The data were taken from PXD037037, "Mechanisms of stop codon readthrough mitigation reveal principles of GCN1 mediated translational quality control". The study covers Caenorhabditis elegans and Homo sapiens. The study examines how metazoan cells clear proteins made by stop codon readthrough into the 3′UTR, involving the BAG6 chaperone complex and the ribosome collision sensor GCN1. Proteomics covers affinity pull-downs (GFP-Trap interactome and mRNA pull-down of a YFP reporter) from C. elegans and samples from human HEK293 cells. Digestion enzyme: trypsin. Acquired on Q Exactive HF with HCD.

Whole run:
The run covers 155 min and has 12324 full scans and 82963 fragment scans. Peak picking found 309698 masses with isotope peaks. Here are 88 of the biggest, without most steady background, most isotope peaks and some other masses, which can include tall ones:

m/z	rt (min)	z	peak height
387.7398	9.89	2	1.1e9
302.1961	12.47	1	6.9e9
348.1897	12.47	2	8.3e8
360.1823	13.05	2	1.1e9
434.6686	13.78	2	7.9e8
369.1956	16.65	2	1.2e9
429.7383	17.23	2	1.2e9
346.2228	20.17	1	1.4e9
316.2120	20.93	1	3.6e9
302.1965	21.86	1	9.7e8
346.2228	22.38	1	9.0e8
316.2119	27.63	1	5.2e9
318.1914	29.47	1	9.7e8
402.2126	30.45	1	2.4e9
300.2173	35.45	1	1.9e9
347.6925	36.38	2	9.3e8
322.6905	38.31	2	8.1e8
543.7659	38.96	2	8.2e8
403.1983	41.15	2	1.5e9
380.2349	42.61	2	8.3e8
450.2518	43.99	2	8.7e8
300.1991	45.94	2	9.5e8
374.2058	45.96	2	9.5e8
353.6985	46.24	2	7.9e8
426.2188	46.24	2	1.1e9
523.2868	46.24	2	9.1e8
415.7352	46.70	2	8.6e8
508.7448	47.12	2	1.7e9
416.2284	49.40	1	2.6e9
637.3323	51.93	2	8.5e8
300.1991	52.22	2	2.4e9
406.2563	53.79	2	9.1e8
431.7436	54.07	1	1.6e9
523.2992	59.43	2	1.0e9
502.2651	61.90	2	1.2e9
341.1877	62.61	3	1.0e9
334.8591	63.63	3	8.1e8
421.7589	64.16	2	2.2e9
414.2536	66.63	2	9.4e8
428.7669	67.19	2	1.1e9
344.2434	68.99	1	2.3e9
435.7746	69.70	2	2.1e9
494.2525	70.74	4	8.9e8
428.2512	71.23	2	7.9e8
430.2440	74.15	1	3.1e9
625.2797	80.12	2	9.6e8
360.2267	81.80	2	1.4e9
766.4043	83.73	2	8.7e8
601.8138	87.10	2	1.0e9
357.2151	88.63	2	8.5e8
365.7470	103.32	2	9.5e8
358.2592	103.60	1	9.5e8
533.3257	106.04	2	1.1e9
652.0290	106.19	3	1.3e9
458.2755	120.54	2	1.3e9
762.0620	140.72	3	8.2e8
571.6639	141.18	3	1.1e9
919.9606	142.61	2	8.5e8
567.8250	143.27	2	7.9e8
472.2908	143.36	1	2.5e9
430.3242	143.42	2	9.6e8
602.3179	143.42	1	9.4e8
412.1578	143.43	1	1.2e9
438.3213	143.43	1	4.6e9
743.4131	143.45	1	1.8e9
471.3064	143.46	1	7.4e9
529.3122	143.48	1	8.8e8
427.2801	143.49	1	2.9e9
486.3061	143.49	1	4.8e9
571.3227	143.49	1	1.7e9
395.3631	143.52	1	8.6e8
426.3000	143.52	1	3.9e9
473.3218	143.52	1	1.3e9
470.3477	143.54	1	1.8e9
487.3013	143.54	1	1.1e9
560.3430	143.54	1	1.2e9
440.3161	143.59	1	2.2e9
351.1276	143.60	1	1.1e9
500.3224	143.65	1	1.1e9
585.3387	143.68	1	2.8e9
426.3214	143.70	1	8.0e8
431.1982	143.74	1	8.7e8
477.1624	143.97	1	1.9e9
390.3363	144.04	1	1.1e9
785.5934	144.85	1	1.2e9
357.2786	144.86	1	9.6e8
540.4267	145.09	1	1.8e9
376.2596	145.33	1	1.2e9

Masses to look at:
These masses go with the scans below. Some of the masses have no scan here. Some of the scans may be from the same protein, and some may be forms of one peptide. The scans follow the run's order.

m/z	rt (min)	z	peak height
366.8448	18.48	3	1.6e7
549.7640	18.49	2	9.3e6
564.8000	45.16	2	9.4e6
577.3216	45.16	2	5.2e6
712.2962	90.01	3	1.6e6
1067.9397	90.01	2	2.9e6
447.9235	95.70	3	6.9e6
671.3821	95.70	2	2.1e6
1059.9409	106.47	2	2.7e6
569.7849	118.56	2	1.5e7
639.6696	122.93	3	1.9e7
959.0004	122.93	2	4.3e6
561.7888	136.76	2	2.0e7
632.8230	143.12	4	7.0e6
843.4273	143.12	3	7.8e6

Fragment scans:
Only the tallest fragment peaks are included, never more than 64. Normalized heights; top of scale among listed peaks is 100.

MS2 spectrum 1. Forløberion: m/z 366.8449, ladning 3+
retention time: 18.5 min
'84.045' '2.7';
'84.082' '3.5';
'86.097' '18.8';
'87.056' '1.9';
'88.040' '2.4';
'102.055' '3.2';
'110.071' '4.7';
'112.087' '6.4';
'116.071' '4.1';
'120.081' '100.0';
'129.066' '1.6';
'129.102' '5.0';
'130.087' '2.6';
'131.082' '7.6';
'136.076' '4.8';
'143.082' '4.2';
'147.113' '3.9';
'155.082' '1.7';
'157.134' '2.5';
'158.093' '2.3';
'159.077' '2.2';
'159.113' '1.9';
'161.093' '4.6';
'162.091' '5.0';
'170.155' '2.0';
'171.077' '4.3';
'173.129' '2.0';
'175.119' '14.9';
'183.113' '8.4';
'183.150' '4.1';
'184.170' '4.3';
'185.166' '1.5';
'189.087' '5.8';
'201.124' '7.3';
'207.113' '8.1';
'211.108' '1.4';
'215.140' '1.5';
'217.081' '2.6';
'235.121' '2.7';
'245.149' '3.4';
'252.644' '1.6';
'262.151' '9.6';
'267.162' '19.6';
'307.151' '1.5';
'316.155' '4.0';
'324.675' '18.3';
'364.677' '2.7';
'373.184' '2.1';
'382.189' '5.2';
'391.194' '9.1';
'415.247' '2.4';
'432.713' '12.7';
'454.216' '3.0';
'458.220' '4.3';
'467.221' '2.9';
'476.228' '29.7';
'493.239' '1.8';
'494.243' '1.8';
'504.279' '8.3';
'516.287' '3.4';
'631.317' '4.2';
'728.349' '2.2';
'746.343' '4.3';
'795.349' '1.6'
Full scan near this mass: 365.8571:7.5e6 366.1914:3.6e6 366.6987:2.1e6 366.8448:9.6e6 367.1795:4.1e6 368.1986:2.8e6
Assignment: FSTDDTTRR (99%)
Peak annotations: 175.119 is y1, 267.162 is y4(2+), 324.675 is y5(2+), 382.189 is y6(2+), 432.713 is y7(2+), 476.228 is y8(2+), 158.093 is y1-NH3, 516.287 is y4-NH3, 631.317 is y5-NH3, 746.343 is y6-NH3, 373.184 is y6-H2O(2+), 467.221 is y8-H2O(2+), 207.113 is a2, 161.093 is internal ST-CO, 171.077 is internal ST-H2O, 189.087 is internal ST, 217.081 is internal TD, 88.040 is Imm-D, 112.087 is Imm-R-NH3, 120.081 is Imm-F

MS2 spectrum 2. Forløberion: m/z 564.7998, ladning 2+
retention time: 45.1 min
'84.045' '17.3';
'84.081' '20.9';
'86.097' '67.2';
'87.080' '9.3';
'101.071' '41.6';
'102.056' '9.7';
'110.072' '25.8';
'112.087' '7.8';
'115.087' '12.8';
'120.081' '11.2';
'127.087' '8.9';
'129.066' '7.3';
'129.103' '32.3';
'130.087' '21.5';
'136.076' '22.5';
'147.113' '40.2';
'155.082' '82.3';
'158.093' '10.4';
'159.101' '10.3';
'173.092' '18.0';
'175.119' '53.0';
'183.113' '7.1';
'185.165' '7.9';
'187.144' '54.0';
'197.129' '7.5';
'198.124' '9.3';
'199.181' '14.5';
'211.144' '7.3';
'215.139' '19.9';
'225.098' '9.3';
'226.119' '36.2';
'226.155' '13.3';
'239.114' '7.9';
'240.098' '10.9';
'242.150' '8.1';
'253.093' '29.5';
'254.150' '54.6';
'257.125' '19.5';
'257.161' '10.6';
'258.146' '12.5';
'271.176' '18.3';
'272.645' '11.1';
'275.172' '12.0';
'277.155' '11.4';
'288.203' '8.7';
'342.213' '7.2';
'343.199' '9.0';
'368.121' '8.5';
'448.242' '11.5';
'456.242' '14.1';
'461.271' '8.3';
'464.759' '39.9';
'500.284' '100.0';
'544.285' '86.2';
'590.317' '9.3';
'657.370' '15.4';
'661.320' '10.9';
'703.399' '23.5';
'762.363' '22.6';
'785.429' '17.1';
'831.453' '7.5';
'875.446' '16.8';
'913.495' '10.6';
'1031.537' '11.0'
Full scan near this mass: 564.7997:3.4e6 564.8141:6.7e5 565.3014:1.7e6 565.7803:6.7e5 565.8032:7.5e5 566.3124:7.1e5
Assignment: EAPQLESQVK (70%); or EAPQLESVQK (30%)
Peak annotations, taking the likeliest candidate: 147.113 is y1, 461.271 is y4, 590.317 is y5, 703.399 is y6, 831.453 is y7, 464.759 is y8(2+), 500.284 is y9(2+), 129.103 is y1-H2O, 130.087 is y1-NH3, 343.199 is y6-H2O(2+), 456.242 is y8-NH3(2+), 102.056 is a1, 173.092 is a2, 84.045 is Imm-E-H2O, 84.081 is Imm-K-NH3, 86.097 is Imm-L/I, 101.071 is Imm-Q

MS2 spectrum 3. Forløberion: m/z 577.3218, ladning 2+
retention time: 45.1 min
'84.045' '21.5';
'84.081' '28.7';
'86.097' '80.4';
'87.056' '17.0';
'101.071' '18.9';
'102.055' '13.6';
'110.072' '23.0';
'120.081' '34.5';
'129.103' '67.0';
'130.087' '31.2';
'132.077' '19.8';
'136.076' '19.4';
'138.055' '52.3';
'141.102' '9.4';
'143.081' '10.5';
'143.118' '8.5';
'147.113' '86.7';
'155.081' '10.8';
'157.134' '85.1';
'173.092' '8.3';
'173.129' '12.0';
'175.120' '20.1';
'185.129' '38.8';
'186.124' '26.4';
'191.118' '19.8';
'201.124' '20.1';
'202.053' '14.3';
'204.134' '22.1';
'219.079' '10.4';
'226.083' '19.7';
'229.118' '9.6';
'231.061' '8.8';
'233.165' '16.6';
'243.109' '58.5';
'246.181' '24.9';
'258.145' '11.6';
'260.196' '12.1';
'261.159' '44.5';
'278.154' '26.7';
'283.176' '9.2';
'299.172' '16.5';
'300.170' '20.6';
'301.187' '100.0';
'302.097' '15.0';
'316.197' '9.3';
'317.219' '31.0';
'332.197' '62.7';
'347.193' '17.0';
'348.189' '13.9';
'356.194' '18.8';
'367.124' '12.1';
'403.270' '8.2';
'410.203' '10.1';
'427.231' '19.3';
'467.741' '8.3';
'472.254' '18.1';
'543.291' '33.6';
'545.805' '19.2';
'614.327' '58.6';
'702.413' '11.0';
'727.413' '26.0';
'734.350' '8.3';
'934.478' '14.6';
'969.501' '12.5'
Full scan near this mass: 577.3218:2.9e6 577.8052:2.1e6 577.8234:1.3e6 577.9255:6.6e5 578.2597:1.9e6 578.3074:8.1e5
Assignment: AINQLAAGNPGK (99%)
Peak annotations: 147.113 is y1, 204.134 is y2, 301.187 is y3, 472.254 is y5, 543.291 is y6, 614.327 is y7, 727.413 is y8, 185.129 is b2, 299.172 is b3, 427.231 is b4, 129.103 is y1-H2O, 130.087 is y1-NH3, 186.124 is y2-H2O, 283.176 is y3-H2O, 410.203 is b4-NH3, 157.134 is a2, 243.109 is internal AGN, 356.194 is internal INQ, 84.045 is Imm-Q-NH3, 84.081 is Imm-K-NH3, 86.097 is Imm-L/I, 87.056 is Imm-N, 101.071 is Imm-Q

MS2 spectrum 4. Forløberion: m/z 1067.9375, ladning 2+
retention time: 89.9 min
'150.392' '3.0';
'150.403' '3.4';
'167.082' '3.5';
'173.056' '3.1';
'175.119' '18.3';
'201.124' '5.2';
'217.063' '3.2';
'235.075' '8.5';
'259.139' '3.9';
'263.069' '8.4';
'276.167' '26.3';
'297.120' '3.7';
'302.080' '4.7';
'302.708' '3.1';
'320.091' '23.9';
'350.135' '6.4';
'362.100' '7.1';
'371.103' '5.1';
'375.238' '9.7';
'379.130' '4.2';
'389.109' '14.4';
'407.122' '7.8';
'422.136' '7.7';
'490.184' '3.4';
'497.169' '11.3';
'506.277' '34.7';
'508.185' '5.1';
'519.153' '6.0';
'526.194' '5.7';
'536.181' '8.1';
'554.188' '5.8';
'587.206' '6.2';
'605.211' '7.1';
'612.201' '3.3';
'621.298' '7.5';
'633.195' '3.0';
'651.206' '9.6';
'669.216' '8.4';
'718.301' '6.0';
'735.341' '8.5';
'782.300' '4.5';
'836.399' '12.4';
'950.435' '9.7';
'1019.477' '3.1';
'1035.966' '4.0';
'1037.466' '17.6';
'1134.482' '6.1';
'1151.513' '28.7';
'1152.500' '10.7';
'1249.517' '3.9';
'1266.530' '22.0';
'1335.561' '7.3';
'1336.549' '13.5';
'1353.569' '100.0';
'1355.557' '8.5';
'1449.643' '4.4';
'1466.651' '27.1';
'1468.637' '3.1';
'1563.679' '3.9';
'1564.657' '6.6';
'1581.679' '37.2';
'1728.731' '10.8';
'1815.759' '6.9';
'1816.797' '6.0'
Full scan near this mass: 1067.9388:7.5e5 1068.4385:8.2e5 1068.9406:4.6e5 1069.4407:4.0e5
Assignment: GDM[Oxidation]SFDISDNSNTNDMVTR (99%)
Peak annotations: 175.119 is y1, 276.167 is y2, 375.238 is y3, 506.277 is y4, 621.298 is y5, 735.341 is y6, 836.399 is y7, 950.435 is y8, 1037.466 is y9, 1151.513 is y10, 1266.530 is y11, 1353.569 is y12, 1466.651 is y13, 1581.679 is y14, 1728.731 is y15, 1815.759 is y16, 173.056 is b2, 320.091 is b3, 407.122 is b4, 554.188 is b5, 669.216 is b6, 782.300 is b7, 259.139 is y2-NH3, 1134.482 is y10-NH3, 1249.517 is y11-NH3, 1335.561 is y12-H2O, 1336.549 is y12-NH3, 1449.643 is y13-NH3, 1563.679 is y14-H2O, 1564.657 is y14-NH3, 302.080 is b3-H2O, 389.109 is b4-H2O, 536.181 is b5-H2O, 651.206 is b6-H2O, 718.301 is b7-CH4SO, 379.130 is a4, 526.194 is a5, 201.124 is internal IS, 217.063 is internal M[Oxidation]S-H2O, 235.075 is internal M[Oxidation]S, 263.069 is internal DM[Oxidation], 350.135 is internal SFD, 497.169 is internal DM[Oxidation]SF

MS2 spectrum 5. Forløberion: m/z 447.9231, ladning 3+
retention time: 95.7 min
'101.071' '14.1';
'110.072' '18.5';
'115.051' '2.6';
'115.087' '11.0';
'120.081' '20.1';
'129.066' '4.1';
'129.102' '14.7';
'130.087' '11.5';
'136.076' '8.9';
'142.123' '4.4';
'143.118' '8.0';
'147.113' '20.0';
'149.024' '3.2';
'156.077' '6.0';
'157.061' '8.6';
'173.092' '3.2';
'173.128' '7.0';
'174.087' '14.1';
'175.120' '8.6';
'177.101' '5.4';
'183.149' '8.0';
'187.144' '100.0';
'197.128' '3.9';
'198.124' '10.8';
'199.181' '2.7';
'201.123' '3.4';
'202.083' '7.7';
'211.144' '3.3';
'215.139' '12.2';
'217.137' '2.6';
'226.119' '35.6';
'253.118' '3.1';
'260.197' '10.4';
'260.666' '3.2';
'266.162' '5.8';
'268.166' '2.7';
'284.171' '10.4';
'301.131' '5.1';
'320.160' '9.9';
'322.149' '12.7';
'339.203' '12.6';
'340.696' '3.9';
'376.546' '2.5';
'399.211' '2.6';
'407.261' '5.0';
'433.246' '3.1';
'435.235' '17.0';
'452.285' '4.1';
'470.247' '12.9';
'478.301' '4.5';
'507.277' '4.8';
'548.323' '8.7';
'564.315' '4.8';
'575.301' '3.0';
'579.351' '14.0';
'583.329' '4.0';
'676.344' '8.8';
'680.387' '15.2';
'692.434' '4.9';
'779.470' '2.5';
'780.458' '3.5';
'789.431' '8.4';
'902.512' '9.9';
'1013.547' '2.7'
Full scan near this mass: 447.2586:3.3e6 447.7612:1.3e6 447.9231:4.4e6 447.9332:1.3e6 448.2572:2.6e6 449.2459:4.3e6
Assignment: TLPQLLTQYHK (99%)
Peak annotations: 147.113 is y1, 284.171 is y2, 575.301 is y4, 676.344 is y5, 789.431 is y6, 902.512 is y7, 564.315 is y9(2+), 376.546 is y9(3+), 215.139 is b2, 129.102 is y1-H2O, 130.087 is y1-NH3, 266.162 is y2-H2O, 1013.547 is y8-NH3, 507.277 is y8-NH3(2+), 197.128 is b2-H2O, 187.144 is a2, 339.203 is internal LPQ, 452.285 is internal LPQL, 101.071 is Imm-Q, 110.072 is Imm-H, 136.076 is Imm-Y

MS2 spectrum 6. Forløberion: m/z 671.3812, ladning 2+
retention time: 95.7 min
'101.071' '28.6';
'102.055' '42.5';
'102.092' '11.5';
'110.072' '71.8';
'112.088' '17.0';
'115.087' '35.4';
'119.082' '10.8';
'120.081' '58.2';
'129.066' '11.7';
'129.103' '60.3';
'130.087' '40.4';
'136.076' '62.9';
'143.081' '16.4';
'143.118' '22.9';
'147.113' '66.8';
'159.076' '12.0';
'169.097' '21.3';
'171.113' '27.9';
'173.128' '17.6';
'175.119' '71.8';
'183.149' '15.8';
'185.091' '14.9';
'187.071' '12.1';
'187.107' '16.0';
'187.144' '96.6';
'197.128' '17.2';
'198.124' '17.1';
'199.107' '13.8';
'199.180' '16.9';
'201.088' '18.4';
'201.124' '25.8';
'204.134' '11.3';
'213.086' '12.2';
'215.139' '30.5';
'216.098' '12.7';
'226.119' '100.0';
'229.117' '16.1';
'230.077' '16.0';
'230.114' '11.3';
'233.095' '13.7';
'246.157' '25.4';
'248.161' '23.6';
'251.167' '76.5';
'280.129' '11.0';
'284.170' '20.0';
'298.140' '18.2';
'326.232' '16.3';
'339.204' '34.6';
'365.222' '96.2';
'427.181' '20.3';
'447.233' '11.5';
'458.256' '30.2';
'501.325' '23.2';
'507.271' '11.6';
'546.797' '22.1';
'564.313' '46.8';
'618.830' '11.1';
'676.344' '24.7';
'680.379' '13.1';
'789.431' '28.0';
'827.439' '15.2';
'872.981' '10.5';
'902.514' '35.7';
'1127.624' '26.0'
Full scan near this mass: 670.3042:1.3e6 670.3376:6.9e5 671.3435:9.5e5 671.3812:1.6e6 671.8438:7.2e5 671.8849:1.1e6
The same neutral mass as scan 5, in a different charge state and at about the same time. The peaks in common include that scan's b2, y1, y2, y5, y6, y7 and y9(2+).
Assignment: TLPQLLTQYHK (99%)
Peak annotations: 147.113 is y1, 284.170 is y2, 447.233 is y3, 676.344 is y5, 789.431 is y6, 902.514 is y7, 1127.624 is y9, 564.313 is y9(2+), 215.139 is b2, 129.103 is y1-H2O, 130.087 is y1-NH3, 507.271 is y8-NH3(2+), 197.128 is b2-H2O, 187.144 is a2, 339.204 is internal LPQ, 101.071 is Imm-Q, 110.072 is Imm-H, 136.076 is Imm-Y

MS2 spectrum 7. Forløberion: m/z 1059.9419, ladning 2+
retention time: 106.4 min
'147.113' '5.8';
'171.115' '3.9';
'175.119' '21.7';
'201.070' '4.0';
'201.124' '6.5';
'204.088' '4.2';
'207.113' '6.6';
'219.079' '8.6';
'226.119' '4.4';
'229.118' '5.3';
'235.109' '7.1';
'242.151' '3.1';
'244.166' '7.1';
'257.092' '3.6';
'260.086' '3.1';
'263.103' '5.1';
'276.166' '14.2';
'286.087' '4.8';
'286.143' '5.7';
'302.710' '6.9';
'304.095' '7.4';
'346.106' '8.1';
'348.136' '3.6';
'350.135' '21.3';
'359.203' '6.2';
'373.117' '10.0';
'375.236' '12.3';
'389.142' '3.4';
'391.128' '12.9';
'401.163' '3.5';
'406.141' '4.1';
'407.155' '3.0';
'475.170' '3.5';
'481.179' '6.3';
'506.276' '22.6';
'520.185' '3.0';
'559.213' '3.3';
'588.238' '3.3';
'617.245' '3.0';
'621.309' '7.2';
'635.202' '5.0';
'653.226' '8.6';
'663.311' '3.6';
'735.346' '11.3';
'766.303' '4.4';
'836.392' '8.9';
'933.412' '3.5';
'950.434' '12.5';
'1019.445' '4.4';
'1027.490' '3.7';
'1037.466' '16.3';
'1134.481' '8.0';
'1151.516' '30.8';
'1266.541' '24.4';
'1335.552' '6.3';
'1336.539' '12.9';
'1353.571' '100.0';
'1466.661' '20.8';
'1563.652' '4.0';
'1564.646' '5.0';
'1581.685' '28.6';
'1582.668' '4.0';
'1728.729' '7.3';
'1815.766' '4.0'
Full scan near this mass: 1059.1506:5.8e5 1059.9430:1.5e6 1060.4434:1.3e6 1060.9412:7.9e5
Compared with scan 4, the neutral mass is about 15.99 Da lighter. The peaks in common include that scan's y9, y10, y11, y12, y13, y14, y15 and y16. Shifted by that mass: scan 4's b3 to 304.095, b4 to 391.128, b6 to 653.226, b7 to 766.303.
Assignment: GDMSFDISDNSNTNDMVTR (99%)
Peak annotations: 175.119 is y1, 276.166 is y2, 375.236 is y3, 506.276 is y4, 621.309 is y5, 735.346 is y6, 836.392 is y7, 950.434 is y8, 1037.466 is y9, 1151.516 is y10, 1266.541 is y11, 1353.571 is y12, 1466.661 is y13, 1581.685 is y14, 1728.729 is y15, 1815.766 is y16, 304.095 is b3, 391.128 is b4, 653.226 is b6, 766.303 is b7, 933.412 is y8-NH3, 1019.445 is y9-H2O, 1134.481 is y10-NH3, 1335.552 is y12-H2O, 1336.539 is y12-NH3, 1563.652 is y14-H2O, 1564.646 is y14-NH3, 286.087 is b3-H2O, 373.117 is b4-H2O, 520.185 is b5-H2O, 635.202 is b6-H2O, 201.070 is internal MS-H2O, 201.124 is internal IS, 207.113 is internal SF-CO, 219.079 is internal MS, 229.118 is internal DI, 235.109 is internal SF, 263.103 is internal FD, 350.135 is internal SFD, 481.179 is internal DMSF

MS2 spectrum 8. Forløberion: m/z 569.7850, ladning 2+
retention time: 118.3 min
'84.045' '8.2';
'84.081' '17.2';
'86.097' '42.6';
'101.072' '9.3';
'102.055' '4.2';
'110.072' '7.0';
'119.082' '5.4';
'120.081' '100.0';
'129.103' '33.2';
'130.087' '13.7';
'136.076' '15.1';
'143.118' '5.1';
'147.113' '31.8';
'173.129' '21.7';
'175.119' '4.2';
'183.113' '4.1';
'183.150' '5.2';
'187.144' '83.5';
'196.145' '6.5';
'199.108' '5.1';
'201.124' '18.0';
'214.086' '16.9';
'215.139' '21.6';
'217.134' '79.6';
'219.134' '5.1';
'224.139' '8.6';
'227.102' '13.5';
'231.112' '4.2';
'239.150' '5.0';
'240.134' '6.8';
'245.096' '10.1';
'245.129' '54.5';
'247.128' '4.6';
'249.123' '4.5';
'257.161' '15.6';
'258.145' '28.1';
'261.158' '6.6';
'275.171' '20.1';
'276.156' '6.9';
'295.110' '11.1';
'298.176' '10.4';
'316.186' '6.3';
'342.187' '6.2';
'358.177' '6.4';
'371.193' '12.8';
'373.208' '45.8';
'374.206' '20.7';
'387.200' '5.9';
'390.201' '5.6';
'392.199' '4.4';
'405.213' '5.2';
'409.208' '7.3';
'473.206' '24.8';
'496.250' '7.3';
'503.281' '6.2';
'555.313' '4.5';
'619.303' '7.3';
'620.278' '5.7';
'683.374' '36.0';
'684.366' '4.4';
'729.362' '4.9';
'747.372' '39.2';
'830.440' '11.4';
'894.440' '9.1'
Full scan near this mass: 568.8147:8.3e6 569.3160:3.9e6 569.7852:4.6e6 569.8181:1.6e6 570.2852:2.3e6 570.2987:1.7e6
Assignment: FPFPM[Oxidation]LDQK (99%)
Peak annotations: 147.113 is y1, 275.171 is y2, 390.201 is y3, 503.281 is y4, 747.372 is y6, 894.440 is y7, 496.250 is y8(2+), 245.129 is b2, 392.199 is b3, 129.103 is y1-H2O, 130.087 is y1-NH3, 257.161 is y2-H2O, 258.145 is y2-NH3, 683.374 is y6-CH4SO, 729.362 is y6-H2O, 830.440 is y7-CH4SO, 217.134 is a2, 245.096 is internal PM[Oxidation], 358.177 is internal PM[Oxidation]L, 473.206 is internal PM[Oxidation]LD, 84.045 is Imm-Q-NH3, 84.081 is Imm-K-NH3, 86.097 is Imm-L/I, 101.072 is Imm-Q, 120.081 is Imm-F

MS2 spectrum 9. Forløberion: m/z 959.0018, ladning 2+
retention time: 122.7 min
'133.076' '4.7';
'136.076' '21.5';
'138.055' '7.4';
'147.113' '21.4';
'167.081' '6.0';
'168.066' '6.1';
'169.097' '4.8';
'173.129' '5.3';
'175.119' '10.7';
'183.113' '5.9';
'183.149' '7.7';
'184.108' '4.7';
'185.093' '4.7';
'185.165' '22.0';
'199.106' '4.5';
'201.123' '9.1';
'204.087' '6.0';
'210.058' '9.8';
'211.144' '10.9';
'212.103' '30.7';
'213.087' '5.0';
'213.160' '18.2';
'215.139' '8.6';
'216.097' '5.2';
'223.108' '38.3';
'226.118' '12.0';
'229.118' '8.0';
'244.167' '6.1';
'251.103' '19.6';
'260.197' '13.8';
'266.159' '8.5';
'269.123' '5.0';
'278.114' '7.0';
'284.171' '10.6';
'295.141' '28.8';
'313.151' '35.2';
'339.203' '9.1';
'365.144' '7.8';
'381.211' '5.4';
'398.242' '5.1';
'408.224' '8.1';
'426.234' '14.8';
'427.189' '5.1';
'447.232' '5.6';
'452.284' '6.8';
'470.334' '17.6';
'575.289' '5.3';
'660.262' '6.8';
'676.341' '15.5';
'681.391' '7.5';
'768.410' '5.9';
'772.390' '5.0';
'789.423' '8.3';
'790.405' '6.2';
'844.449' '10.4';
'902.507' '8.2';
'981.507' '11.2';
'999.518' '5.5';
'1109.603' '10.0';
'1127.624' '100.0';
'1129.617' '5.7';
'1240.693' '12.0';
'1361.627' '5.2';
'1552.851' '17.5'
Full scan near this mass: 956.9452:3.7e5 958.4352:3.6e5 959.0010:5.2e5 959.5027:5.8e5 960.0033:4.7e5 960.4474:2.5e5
Compared with scan 6, the neutral mass is about 575.24 Da heavier. Shared peaks include that scan's y1, y2, y3, y5, y6, y7 and y9.
Assignment: SYNPNTLPQLLTQYHK (99%)
Peak annotations: 147.113 is y1, 284.171 is y2, 447.232 is y3, 575.289 is y4, 676.341 is y5, 789.423 is y6, 902.507 is y7, 1127.624 is y9, 1240.693 is y10, 1552.851 is y13, 251.103 is b2, 365.144 is b3, 266.159 is y2-H2O, 772.390 is y6-NH3, 1109.603 is y9-H2O, 768.410 is y13-NH3(2+), 660.262 is b6-NH3, 223.108 is a2, 183.149 is internal LP-CO, 184.108 is internal NP-CO, 211.144 is internal LP, 212.103 is internal NP, 215.139 is internal TL, 216.097 is internal NT, 226.118 is internal PQ, 278.114 is internal YN, 295.141 is internal PNT-H2O, 313.151 is internal PNT, 339.203 is internal LPQ, 426.234 is internal PNTL, 452.284 is internal LPQL, 681.391 is internal PQLLTQ, 136.076 is Imm-Y

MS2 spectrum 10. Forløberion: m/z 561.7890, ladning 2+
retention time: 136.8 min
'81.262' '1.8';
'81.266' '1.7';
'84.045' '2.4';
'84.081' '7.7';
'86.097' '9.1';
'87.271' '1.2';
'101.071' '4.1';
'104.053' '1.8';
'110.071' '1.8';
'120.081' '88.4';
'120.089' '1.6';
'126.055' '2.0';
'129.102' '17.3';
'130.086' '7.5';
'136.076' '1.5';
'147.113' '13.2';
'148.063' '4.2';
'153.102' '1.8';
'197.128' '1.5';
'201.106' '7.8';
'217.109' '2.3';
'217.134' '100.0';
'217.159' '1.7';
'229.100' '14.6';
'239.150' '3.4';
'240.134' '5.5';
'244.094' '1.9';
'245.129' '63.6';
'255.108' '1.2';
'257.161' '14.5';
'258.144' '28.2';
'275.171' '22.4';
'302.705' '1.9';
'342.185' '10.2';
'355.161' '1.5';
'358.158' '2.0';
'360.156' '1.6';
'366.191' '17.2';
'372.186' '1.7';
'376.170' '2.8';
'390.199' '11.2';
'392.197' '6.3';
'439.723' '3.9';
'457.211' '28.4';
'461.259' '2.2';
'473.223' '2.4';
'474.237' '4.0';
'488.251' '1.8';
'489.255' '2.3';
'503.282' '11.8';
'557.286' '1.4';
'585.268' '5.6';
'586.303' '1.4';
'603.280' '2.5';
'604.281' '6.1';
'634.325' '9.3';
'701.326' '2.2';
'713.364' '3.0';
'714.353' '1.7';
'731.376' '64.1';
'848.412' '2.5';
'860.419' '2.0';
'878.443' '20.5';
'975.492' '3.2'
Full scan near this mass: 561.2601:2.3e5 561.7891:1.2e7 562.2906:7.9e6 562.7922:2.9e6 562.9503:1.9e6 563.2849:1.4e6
Relative to scan 8, the neutral mass is about 15.99 Da lighter. Recurring here: that scan's b2, b3, y1, y2, y3 and y4. Moved by the same mass, divided by the ion's charge: scan 8's y6 to 731.376, y7 to 878.443, y8(2+) to 488.251.
Assignment: FPFPMLDQK (99%)
Peak annotations: 147.113 is y1, 275.171 is y2, 390.199 is y3, 503.282 is y4, 634.325 is y5, 731.376 is y6, 366.191 is y6(2+), 878.443 is y7, 439.723 is y7(2+), 975.492 is y8, 488.251 is y8(2+), 245.129 is b2, 392.197 is b3, 489.255 is b4, 129.102 is y1-H2O, 130.086 is y1-NH3, 257.161 is y2-H2O, 258.144 is y2-NH3, 372.186 is y3-H2O, 713.364 is y6-H2O, 714.353 is y6-NH3, 217.134 is a2, 461.259 is a4, 201.106 is internal PM-CO, 229.100 is internal PM, 244.094 is internal DQ, 342.185 is internal PML, 360.156 is internal MLD, 376.170 is internal FPM, 457.211 is internal PMLD, 473.223 is internal PFPM, 585.268 is internal PMLDQ, 586.303 is internal PFPML, 84.045 is Imm-Q-NH3, 84.081 is Imm-K-NH3, 86.097 is Imm-L/I, 101.071 is Imm-Q, 104.053 is Imm-M, 120.081 is Imm-F

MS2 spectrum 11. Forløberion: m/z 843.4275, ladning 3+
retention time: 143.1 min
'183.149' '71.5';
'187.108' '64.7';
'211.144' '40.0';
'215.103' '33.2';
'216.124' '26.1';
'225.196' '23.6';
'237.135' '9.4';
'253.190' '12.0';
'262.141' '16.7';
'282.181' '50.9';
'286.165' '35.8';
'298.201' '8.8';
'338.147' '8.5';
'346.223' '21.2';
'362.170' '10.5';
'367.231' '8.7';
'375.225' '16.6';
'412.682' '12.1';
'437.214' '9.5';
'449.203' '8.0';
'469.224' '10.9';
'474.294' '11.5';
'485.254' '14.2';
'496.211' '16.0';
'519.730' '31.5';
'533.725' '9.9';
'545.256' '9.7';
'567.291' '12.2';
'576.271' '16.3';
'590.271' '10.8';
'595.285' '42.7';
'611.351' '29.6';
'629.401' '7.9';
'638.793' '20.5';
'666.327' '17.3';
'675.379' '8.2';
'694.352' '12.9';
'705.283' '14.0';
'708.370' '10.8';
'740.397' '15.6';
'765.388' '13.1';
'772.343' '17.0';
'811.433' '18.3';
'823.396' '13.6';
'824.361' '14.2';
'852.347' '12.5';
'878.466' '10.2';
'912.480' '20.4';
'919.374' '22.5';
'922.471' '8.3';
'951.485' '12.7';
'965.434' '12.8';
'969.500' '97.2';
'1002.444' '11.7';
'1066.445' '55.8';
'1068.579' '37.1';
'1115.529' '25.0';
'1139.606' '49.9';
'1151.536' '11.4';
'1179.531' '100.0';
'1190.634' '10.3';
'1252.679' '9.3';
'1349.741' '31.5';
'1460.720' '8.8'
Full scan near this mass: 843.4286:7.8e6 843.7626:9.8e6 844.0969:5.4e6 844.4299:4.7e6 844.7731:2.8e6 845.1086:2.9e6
Assignment: DVFSWHM[Oxidation]FLPIAVGTAEHVLDK (99%)
Peak annotations: 262.141 is y2, 375.225 is y3, 474.294 is y4, 611.351 is y5, 740.397 is y6, 811.433 is y7, 912.480 is y8, 969.500 is y9, 485.254 is y9(2+), 1068.579 is y10, 1139.606 is y11, 1252.679 is y12, 1349.741 is y13, 675.379 is y13(2+), 215.103 is b2, 362.170 is b3, 449.203 is b4, 772.343 is b6, 919.374 is b7, 1066.445 is b8, 533.725 is b8(2+), 1179.531 is b9, 590.271 is b9(2+), 638.793 is b10(2+), 1460.720 is b12, 951.485 is y9-H2O, 1002.444 is b8-CH4SO, 1115.529 is b9-CH4SO, 187.108 is a2, 1151.536 is a9, 183.149 is internal LP-CO, 211.144 is internal LP, 237.135 is internal HV, 282.181 is internal PIA, 338.147 is internal AEH, 437.214 is internal AEHV, 545.256 is internal HM[Oxidation]FL

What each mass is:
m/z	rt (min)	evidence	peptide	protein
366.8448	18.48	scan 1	FSTDDTTRR	nep-17
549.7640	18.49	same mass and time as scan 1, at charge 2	FSTDDTTRR	nep-17
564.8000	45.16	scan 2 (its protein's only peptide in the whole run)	EAPQLESQVK (uncertain)	Transmembrane protein (A5PEY0), if the peptide is right (rests on one peptide)
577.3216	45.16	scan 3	AINQLAAGNPGK	nep-17
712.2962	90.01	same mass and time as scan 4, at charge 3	GDM[Oxidation]SFDISDNSNTNDMVTR	nep-17
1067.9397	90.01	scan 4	GDM[Oxidation]SFDISDNSNTNDMVTR	nep-17
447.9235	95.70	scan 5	TLPQLLTQYHK	nep-17
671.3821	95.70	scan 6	TLPQLLTQYHK	nep-17
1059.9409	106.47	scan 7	GDMSFDISDNSNTNDMVTR	nep-17
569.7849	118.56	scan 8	FPFPM[Oxidation]LDQK	nep-17
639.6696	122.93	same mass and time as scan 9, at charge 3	SYNPNTLPQLLTQYHK	nep-17
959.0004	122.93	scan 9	SYNPNTLPQLLTQYHK	nep-17
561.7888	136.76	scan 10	FPFPMLDQK	nep-17
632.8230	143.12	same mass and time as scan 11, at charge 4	DVFSWHM[Oxidation]FLPIAVGTAEHVLDK	nep-17
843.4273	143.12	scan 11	DVFSWHM[Oxidation]FLPIAVGTAEHVLDK	nep-17

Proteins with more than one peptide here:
- Scans 1, 3, 4, 5, 6, 7, 8, 9, 10 and 11: 7 peptides of Peptidase_M13_N domain-containing protein (nep-17, O45569). These scans cover residues 128-146, 189-200, 207-215, 329-337 and 342-379 of its 1589 residues.